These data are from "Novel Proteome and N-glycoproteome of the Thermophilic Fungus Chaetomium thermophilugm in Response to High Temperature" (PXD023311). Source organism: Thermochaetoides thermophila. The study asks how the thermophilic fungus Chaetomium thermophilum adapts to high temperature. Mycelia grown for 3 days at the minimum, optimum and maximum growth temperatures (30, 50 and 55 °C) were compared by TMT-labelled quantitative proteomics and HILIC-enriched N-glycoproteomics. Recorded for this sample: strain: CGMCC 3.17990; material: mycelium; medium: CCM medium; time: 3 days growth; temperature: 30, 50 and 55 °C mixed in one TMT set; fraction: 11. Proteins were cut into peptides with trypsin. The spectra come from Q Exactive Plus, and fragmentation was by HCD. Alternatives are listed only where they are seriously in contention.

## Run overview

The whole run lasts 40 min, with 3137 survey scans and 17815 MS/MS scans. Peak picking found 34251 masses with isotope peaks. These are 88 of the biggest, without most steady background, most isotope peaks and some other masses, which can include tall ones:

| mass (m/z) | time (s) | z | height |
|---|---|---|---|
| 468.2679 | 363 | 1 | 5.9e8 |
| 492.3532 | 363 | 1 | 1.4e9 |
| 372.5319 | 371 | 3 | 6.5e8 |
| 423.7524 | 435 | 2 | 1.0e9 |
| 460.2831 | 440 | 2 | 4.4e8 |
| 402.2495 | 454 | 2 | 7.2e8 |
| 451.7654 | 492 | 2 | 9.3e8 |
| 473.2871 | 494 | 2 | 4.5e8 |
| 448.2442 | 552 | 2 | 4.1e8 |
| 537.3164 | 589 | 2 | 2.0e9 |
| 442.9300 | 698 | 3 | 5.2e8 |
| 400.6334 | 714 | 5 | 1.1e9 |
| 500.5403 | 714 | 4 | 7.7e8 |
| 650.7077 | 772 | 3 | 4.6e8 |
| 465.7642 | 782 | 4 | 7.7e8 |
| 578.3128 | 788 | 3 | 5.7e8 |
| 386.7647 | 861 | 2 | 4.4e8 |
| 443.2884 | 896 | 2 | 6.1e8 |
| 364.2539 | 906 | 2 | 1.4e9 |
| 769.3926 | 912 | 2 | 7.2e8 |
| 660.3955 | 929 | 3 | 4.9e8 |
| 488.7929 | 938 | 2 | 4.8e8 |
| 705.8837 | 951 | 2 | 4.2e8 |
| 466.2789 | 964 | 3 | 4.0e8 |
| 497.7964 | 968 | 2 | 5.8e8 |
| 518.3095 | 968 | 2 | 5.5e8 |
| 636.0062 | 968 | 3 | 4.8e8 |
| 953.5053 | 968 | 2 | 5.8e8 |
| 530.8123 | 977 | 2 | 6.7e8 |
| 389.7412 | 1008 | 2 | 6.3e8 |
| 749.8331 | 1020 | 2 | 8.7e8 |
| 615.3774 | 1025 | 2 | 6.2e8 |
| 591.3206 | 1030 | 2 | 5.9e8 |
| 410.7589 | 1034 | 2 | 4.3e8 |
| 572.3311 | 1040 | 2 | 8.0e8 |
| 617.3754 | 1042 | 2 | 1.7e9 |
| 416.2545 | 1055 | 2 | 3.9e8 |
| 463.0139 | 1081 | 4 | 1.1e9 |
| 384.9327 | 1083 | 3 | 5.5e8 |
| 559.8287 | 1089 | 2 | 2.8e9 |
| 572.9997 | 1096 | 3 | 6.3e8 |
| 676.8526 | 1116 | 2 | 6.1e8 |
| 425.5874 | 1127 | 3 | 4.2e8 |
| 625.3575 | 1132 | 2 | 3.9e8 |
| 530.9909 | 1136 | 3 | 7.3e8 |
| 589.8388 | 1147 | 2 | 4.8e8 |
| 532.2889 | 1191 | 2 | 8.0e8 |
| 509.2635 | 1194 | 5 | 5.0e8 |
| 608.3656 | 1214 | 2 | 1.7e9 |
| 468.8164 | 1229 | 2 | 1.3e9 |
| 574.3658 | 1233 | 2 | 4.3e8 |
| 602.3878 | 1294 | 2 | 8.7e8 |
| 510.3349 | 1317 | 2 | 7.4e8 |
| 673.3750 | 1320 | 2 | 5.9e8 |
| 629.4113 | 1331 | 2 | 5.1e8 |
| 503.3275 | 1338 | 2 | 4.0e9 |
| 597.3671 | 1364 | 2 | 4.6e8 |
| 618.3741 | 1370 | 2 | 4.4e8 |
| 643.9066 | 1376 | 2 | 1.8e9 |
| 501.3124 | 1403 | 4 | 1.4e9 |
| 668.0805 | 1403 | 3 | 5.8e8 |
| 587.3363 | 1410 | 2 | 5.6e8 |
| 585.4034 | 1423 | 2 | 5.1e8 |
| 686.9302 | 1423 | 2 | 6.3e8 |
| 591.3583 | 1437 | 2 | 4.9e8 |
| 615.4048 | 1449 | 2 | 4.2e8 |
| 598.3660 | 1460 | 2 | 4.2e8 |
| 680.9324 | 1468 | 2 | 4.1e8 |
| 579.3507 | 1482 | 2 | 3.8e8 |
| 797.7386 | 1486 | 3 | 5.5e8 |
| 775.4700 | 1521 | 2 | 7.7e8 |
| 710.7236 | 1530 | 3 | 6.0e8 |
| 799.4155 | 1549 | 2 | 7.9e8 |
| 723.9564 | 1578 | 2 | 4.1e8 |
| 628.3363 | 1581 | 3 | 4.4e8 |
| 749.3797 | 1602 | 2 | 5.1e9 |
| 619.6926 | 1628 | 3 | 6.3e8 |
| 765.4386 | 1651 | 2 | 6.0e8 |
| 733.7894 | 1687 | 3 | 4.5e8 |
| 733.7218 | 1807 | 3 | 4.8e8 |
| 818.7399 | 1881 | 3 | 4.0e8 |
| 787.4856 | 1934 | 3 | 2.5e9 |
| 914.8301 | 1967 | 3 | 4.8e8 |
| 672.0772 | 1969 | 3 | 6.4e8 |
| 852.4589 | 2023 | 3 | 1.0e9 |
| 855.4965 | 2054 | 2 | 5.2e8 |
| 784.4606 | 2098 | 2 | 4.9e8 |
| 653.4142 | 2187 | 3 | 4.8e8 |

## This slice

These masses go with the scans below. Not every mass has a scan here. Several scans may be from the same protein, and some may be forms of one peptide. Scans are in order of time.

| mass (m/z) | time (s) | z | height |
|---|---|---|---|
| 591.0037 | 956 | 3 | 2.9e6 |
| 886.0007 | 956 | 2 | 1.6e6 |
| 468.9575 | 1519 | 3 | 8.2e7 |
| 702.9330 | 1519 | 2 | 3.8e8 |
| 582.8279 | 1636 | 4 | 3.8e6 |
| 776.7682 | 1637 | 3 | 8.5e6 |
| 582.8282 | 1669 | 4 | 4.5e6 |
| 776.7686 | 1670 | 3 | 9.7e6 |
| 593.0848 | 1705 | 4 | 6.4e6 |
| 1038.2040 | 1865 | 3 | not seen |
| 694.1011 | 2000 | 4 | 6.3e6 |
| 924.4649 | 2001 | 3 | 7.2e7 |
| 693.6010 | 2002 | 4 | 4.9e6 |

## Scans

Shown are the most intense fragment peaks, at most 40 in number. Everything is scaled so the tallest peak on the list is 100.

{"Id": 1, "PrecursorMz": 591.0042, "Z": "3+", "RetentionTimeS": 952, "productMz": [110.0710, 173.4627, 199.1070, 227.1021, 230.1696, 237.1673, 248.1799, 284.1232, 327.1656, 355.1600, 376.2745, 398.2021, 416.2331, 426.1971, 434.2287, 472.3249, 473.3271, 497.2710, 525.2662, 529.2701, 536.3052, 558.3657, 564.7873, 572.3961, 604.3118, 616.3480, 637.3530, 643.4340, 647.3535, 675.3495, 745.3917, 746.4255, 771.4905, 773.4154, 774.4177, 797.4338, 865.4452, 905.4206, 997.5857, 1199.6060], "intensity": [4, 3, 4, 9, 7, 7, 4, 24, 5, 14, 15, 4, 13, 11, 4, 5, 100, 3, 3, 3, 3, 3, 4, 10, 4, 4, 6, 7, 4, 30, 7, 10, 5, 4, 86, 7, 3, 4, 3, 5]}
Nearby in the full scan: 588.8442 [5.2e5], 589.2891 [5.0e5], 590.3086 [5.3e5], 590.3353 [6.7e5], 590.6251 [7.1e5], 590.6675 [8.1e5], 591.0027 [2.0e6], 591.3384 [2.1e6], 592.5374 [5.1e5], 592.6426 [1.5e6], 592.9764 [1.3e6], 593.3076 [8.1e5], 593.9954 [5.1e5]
Match: (+229.16)-GPQAVDPVATTEK(+229.16)
Confidence in the match: weak, 60%
Not ruled out: (+229.16)-ANSTAVPEGAAVPK(+229.16) at M+1, very weak, 15%
Source protein: Putative siderochrome-iron transporter protein (CTHT_0039740, G0S4D0, Chaetomium thermophilum), if the peptide is right
Peak identities (top candidate):
y1	376.27
b6	797.43
y8-H2O^2	536.31
intact tag	230.17
Likely also present: (+229.16)-VSEAEC(+57.02)PMTC(+57.02)K(+229.16) [z=3] - b4 616.35, y3 637.35, b5 745.39, y5 865.45, b6 905.42

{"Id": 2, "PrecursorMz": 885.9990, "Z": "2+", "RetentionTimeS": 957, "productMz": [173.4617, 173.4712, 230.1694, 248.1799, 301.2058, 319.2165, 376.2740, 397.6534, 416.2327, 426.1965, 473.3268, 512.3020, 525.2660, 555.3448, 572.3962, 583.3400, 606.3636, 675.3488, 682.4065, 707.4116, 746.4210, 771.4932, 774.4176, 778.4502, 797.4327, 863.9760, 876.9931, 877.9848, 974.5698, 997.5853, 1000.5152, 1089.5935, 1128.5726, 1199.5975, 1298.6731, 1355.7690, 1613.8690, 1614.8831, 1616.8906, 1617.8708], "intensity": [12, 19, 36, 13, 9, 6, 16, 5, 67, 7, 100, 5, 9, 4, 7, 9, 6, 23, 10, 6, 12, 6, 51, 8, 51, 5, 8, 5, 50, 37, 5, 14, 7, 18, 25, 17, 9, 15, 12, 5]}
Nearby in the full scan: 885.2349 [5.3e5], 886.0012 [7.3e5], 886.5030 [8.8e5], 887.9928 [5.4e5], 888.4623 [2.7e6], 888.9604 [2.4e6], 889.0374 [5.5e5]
Match: (+229.16)-GPQAVDPVATTEK(+229.16)
Confidence in the match: very strong, 99%
Source protein: Putative siderochrome-iron transporter protein (CTHT_0039740, G0S4D0, Chaetomium thermophilum)
Peak identities:
y1	376.27
y3	606.36
y4	707.41
y5	778.45
y7	974.57
y8	1089.59
b3	512.30
b4	583.34
b5	682.41
b6	797.43
a4	555.34
precursor-H2O^2	876.99
intact tag	230.17

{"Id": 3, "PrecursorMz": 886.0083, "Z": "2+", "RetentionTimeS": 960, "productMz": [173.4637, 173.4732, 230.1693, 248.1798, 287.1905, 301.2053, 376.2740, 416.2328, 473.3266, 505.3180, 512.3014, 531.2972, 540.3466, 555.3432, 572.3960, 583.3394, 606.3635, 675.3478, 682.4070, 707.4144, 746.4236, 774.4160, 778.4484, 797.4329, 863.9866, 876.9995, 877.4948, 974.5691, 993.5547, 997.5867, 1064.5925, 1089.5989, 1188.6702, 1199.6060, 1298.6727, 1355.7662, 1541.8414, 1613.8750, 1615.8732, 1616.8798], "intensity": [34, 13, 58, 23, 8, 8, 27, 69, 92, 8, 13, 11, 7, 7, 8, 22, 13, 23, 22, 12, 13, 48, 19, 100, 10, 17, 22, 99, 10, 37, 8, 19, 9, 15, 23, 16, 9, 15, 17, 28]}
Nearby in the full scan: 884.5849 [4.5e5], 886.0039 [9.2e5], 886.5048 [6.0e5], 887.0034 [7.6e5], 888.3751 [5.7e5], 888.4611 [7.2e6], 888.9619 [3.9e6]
The same precursor as scan 2 and at about the same time. The peaks in common include that scan's b5, b6, y1, y3, y4, y5, y7 and y8.
Match: (+229.16)-GPQAVDPVATTEK(+229.16)
Confidence in the match: strong, 90%
Source protein: Putative siderochrome-iron transporter protein (CTHT_0039740, G0S4D0, Chaetomium thermophilum)
Peak identities:
y1	376.27
y2	505.32
y3	606.36
y4	707.41
y5	778.45
y7	974.57
y8	1089.60
y9	1188.67
b1	287.19
b3	512.30
b4	583.34
b5	682.41
b6	797.43
b8	993.55
b9	1064.59
a4	555.34
precursor-H2O^2	877.00
precursor-NH3^2	877.49
intact tag	230.17

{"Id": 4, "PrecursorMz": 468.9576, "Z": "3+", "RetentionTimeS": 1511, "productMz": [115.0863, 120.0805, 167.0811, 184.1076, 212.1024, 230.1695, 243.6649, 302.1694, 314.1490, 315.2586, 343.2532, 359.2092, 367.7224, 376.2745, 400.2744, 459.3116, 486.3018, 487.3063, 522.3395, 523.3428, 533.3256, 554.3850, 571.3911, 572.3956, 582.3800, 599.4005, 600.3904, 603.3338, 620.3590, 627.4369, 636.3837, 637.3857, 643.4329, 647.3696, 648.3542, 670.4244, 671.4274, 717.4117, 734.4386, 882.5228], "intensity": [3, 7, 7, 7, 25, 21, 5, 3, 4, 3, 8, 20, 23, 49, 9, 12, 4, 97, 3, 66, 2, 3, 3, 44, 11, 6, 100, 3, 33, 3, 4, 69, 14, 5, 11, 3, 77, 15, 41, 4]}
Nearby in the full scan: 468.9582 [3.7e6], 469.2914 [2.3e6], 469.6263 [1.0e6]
Match: (+229.16)-LGSIAPNFK(+229.16)
Confidence in the match: very strong, 99%
Source protein: Putative mitochondrial peroxiredoxin prx1 protein (CTHT_0047710, G0SAT5, Chaetomium thermophilum)
Peak identities:
y1	376.27
y2	523.34
y3	637.39
y4	734.44
y4^2	367.72
b1	343.25
b2	400.27
b3	487.31
b4	600.39
b5	671.43
b7	882.52
y3-NH3	620.36
y4-NH3	717.41
y4-NH3^2	359.21
b4-H2O	582.38
a1	315.26
a3	459.31
a4	572.40
a5	643.43
int. PN-CO	184.11
int. PN	212.10
Imm-F	120.08
intact tag	230.17

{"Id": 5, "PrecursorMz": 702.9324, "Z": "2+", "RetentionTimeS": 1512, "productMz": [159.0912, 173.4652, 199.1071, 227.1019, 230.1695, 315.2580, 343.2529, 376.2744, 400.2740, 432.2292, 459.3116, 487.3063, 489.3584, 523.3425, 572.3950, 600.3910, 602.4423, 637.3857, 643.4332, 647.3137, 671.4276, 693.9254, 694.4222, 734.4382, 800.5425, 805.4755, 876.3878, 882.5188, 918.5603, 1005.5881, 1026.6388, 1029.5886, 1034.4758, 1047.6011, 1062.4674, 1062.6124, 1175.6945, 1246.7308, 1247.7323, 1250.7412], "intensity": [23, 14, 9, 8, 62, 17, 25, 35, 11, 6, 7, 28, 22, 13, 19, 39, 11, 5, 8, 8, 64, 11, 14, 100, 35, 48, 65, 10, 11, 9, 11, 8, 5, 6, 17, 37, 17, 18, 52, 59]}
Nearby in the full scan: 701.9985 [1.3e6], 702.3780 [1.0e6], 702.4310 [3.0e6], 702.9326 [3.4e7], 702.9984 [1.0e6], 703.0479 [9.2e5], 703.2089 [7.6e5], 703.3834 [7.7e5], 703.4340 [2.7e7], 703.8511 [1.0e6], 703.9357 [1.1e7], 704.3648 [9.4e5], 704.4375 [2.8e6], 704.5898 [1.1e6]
The same neutral mass as scan 4, in a different charge state and at about the same time. Shared peaks include that scan's b3, b4, b5, b7, y1, y2, y3 and y4.
Match: (+229.16)-LGSIAPNFK(+229.16)
Confidence in the match: very strong, 99%
Source protein: Putative mitochondrial peroxiredoxin prx1 protein (CTHT_0047710, G0SAT5, Chaetomium thermophilum)
Peak identities:
y1	376.27
y2	523.34
y3	637.39
y4	734.44
y5	805.48
y6	918.56
y7	1005.59
y8	1062.61
b1	343.25
b2	400.27
b3	487.31
b4	600.39
b5	671.43
b7	882.52
b8	1029.59
a1	315.26
a3	459.31
a4	572.40
a5	643.43
precursor-H2O^2	693.93
precursor-NH3^2	694.42
intact tag	230.17

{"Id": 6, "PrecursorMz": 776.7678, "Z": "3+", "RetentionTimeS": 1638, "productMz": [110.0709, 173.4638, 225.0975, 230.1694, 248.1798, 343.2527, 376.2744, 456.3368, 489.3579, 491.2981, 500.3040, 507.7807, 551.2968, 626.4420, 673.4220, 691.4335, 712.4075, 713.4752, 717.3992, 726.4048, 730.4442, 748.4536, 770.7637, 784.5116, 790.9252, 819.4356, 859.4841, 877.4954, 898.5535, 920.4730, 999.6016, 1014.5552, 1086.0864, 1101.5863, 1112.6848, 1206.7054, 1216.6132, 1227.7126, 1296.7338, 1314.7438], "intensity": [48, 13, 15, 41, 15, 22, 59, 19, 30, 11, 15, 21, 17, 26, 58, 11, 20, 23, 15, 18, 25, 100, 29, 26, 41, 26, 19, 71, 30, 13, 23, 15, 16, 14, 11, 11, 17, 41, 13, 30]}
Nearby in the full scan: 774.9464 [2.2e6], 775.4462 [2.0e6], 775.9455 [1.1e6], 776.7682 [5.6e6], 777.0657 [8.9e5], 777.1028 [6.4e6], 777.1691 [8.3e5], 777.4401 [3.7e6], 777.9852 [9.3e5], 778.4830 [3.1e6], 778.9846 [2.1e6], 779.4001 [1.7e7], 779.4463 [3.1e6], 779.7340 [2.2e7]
Match: (+229.16)-LIGLSANTLDSHEGW(+15.99)IK(+229.16)
Confidence in the match: strong, 90%
Source protein: Putative mitochondrial peroxiredoxin prx1 protein (CTHT_0047710, G0SAT5, Chaetomium thermophilum)
Peak identities:
y1	376.27
y2	489.36
y3	691.43
y4	748.45
y5	877.50
y6	1014.56
y6^2	507.78
y7	1101.59
y7^2	551.30
y8	1216.61
b1	343.25
b2	456.34
b4	626.44
b5	713.48
b6	784.51
b7	898.55
b8	999.60
b9	1112.68
b10	1227.71
b11	1314.74
b12^2	726.40
b13^2	790.93
b14^2	819.44
b15^2	920.47
y3-H2O	673.42
y4-H2O	730.44
y5-H2O	859.48
b11-H2O	1296.73
b12-H2O^2	717.40
precursor-H2O^3	770.76
int. SH	225.10
Imm-H	110.07
intact tag	230.17

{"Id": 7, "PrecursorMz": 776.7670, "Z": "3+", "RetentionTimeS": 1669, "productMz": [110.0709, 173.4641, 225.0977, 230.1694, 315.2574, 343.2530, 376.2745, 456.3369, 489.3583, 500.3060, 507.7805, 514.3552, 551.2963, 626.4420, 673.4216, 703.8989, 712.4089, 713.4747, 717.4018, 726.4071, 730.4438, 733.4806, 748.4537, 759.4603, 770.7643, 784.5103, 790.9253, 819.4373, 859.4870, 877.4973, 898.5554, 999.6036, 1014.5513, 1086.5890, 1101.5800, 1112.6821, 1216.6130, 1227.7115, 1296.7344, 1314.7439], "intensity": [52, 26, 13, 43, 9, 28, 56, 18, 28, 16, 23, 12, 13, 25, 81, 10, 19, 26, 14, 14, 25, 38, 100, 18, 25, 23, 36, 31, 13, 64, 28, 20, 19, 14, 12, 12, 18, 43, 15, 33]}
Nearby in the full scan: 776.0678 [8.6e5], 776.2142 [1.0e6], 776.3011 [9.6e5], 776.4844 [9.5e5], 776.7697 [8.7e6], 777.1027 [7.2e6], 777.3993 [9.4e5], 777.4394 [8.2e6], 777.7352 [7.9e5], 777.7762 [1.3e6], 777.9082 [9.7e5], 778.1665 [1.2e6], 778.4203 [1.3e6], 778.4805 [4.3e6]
Same precursor as scan 6. Shared peaks include scan 6's y2, y4, y5, y6, y6^2, y7, y7^2 and y8.
Match: (+229.16)-LIGLSANTLDSHEGW(+15.99)IK(+229.16)
Confidence in the match: strong, 90%
Source protein: Putative mitochondrial peroxiredoxin prx1 protein (CTHT_0047710, G0SAT5, Chaetomium thermophilum)
Peak identities:
y1	376.27
y2	489.36
y4	748.45
y5	877.50
y6	1014.55
y6^2	507.78
y7	1101.58
y7^2	551.30
y8	1216.61
b1	343.25
b2	456.34
b4	626.44
b5	713.47
b6	784.51
b7	898.56
b8	999.60
b9	1112.68
b10	1227.71
b11	1314.74
b12^2	726.41
b13^2	790.93
b14^2	819.44
y3-H2O	673.42
y4-H2O	730.44
y5-H2O	859.49
b11-H2O	1296.73
b12-H2O^2	717.40
a1	315.26
precursor-H2O^3	770.76
int. SH	225.10
Imm-H	110.07
intact tag	230.17

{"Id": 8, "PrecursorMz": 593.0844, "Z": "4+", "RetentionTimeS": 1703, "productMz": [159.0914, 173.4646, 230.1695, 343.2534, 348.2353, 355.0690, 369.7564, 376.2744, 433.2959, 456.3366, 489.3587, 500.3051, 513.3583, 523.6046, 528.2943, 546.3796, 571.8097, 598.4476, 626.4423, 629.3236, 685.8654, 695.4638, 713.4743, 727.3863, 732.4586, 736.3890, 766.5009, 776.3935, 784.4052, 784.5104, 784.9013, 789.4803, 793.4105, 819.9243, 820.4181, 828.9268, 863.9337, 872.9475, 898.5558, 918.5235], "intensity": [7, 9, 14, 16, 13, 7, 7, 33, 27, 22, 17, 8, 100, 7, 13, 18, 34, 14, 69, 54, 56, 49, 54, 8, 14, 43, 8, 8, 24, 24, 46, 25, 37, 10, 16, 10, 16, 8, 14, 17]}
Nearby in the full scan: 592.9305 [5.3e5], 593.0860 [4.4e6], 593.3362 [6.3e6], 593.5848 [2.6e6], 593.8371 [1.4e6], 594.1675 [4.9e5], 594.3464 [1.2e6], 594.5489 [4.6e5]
Match: (+229.16)-LIGLSANTLDSHE(+57.02)GWIK(+229.16)
Confidence in the match: weak, 40%
Source protein: Putative mitochondrial peroxiredoxin prx1 protein (CTHT_0047710, G0SAT5, Chaetomium thermophilum), if the peptide is right
Peak identities:
y1	376.27
y2	489.36
y4	732.46
y5	918.52
y6^2	528.29
y7^2	571.81
y8^2	629.32
y9^2	685.87
y10^2	736.39
y11^2	793.41
y12^2	828.93
b1	343.25
b2	456.34
b3	513.36
b4	626.44
b5	713.47
b6	784.51
b7	898.56
y10-H2O^2	727.39
y11-H2O^2	784.41
y11-NH3^2	784.90
y12-H2O^2	819.92
y12-NH3^2	820.42
y13-NH3^2	863.93
b5-H2O	695.46
b6-H2O	766.50
a4	598.45
Imm-W	159.09
intact tag	230.17

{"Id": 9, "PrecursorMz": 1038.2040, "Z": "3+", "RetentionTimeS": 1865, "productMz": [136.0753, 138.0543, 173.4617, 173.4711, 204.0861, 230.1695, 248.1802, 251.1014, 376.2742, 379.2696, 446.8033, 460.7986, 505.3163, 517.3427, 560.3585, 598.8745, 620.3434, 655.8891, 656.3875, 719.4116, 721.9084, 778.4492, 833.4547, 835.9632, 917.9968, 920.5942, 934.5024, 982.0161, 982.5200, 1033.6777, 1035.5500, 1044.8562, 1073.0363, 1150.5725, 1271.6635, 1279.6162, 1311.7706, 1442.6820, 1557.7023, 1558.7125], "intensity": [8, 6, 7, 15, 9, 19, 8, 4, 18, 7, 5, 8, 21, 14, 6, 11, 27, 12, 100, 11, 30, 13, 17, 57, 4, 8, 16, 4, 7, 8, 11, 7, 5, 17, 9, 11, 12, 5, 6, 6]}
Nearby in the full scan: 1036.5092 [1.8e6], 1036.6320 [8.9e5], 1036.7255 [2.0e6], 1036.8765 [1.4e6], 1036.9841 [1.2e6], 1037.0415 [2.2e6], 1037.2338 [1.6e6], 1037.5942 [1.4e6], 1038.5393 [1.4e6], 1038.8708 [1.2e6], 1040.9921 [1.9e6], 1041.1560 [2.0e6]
Match: (+229.16)-K(+229.16)VAYLYDMIDYQ(+0.98)DTTNVDEK(+229.16)
Confidence in the match: very strong, 99%
Source protein: Putative mitochondrial peroxiredoxin prx1 protein (CTHT_0047710, G0SAT5, Chaetomium thermophilum)
Peak identities:
y1	376.27
y2	505.32
y3	620.34
y4	719.41
y5	833.45
y6	934.50
y7	1035.55
y8	1150.57
y9	1279.62
y10	1442.68
y11	1557.70
b3^2	379.27
b4	920.59
b4^2	460.80
b5	1033.68
b5^2	517.34
b6^2	598.87
b7	1311.77
b7^2	656.39
b8^2	721.91
b9^2	778.45
b10^2	835.96
b12^2	982.02
Imm-Y	136.08
intact tag	230.17
b12^2 M+1	982.52
y11 M+1	1558.71

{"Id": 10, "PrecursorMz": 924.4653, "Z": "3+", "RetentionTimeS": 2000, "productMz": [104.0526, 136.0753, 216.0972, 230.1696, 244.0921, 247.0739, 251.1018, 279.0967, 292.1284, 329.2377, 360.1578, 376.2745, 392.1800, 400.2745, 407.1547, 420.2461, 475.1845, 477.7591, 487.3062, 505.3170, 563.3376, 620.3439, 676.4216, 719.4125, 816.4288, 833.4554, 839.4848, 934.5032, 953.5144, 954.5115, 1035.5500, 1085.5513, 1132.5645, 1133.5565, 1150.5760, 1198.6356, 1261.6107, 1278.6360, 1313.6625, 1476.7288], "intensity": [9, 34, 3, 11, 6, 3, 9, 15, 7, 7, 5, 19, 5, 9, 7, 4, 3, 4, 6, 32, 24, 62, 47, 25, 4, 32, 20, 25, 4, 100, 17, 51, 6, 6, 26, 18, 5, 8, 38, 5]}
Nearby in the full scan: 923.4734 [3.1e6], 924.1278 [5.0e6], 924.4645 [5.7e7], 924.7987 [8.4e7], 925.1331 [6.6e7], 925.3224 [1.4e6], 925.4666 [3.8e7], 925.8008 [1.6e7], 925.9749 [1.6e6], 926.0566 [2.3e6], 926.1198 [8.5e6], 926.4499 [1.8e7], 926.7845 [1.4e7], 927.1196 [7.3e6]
Match: (+229.16)-VAYLYDM(+15.99)IDYQDTTNVDEK(+229.16) at M+1
Confidence in the match: strong, 90%
Source protein: Putative mitochondrial peroxiredoxin prx1 protein (CTHT_0047710, G0SAT5, Chaetomium thermophilum)
Peak identities:
y1	376.27
y2	505.32
y3	620.34
y4	719.41
y5	833.46
y6	934.50
y7	1035.55
y8	1150.58
y9	1278.64
b1	329.24
b2	400.27
b3	563.34
b4	676.42
b5	839.48
b6	954.51
y2-H2O	487.31
y5-NH3	816.43
y8-H2O	1132.56
y8-NH3	1133.56
y9-NH3	1261.61
int. TN	216.10
int. QD	244.09
int. YD-CO	251.10
int. YD	279.10
int. YQ	292.13
int. LYD	392.18
int. DYQ	407.15
Imm-M	104.05
Imm-Y	136.08
intact tag	230.17

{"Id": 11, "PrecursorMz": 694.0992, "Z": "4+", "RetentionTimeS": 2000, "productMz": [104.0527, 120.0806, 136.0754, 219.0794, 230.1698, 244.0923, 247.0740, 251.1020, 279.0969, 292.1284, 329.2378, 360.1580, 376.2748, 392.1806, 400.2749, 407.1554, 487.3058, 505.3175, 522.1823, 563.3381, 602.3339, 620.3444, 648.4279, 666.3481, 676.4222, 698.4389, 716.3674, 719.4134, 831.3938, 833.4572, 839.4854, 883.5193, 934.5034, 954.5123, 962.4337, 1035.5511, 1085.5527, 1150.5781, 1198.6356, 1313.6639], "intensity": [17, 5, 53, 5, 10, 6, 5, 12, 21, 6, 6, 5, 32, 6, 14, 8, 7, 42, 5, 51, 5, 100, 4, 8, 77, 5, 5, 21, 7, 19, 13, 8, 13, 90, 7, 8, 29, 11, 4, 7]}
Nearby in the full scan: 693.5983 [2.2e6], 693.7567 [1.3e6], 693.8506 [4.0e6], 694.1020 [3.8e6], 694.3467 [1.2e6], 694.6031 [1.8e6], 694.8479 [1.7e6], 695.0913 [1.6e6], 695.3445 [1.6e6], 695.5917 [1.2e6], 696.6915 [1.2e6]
Match: (+229.16)-VAYLYDM(+15.99)IDYQDTTNVDEK(+229.16) at M+3
Confidence in the match: strong, 90%
Source protein: Putative mitochondrial peroxiredoxin prx1 protein (CTHT_0047710, G0SAT5, Chaetomium thermophilum)
Peak identities:
y1	376.27
y2	505.32
y3	620.34
y4	719.41
y5	833.46
y6	934.50
y7	1035.55
y8	1150.58
b1	329.24
b2	400.27
b3	563.34
b4	676.42
b5	839.49
b6	954.51
y2-H2O	487.31
y3-H2O	602.33
a4	648.43
int. QD	244.09
int. YD-CO	251.10
int. YD	279.10
int. YQ	292.13
int. LYD	392.18
int. DYQ	407.16
int. DYQD	522.18
Imm-M	104.05
Imm-Y	136.08
intact tag	230.17

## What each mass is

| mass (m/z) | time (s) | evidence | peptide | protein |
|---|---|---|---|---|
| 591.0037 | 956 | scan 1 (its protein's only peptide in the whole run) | (+229.16)-GPQAVDPVATTEK(+229.16) (uncertain) | Putative siderochrome-iron transporter protein (G0S4D0), if the peptide is right (rests on one peptide) |
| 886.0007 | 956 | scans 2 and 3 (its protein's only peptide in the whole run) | (+229.16)-GPQAVDPVATTEK(+229.16) | Putative siderochrome-iron transporter protein (G0S4D0) (rests on one peptide) |
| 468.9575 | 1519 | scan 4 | (+229.16)-LGSIAPNFK(+229.16) | Putative mitochondrial peroxiredoxin prx1 protein (G0SAT5) |
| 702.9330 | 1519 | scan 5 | (+229.16)-LGSIAPNFK(+229.16) | Putative mitochondrial peroxiredoxin prx1 protein (G0SAT5) |
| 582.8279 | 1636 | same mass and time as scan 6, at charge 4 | (+229.16)-LIGLSANTLDSHEGW(+15.99)IK(+229.16) | Putative mitochondrial peroxiredoxin prx1 protein (G0SAT5) |
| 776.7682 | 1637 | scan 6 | (+229.16)-LIGLSANTLDSHEGW(+15.99)IK(+229.16) | Putative mitochondrial peroxiredoxin prx1 protein (G0SAT5) |
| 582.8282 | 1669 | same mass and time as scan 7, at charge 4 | (+229.16)-LIGLSANTLDSHEGW(+15.99)IK(+229.16) | Putative mitochondrial peroxiredoxin prx1 protein (G0SAT5) |
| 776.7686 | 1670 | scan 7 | (+229.16)-LIGLSANTLDSHEGW(+15.99)IK(+229.16) | Putative mitochondrial peroxiredoxin prx1 protein (G0SAT5) |
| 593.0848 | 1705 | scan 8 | (+229.16)-LIGLSANTLDSHE(+57.02)GWIK(+229.16) (only a guess) | Putative mitochondrial peroxiredoxin prx1 protein (G0SAT5), if the peptide is right |
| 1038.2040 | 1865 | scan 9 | (+229.16)-K(+229.16)VAYLYDMIDYQ(+0.98)DTTNVDEK(+229.16) | Putative mitochondrial peroxiredoxin prx1 protein (G0SAT5) |
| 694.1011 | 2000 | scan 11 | (+229.16)-VAYLYDM(+15.99)IDYQDTTNVDEK(+229.16) at M+3 | Putative mitochondrial peroxiredoxin prx1 protein (G0SAT5) |
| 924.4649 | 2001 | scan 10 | (+229.16)-VAYLYDM(+15.99)IDYQDTTNVDEK(+229.16) at M+1 | Putative mitochondrial peroxiredoxin prx1 protein (G0SAT5) |
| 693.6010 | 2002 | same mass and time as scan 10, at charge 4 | (+229.16)-VAYLYDM(+15.99)IDYQDTTNVDEK(+229.16) at M+1 | Putative mitochondrial peroxiredoxin prx1 protein (G0SAT5) |

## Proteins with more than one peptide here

- Scans 4, 5, 6, 7, 9, 10 and 11: 4 peptides of Putative mitochondrial peroxiredoxin prx1 protein (CTHT_0047710, G0SAT5, Chaetomium thermophilum). These scans cover residues 12-20, 73-89 and 110-129 of its 225 residues. Scan 8 may belong here too.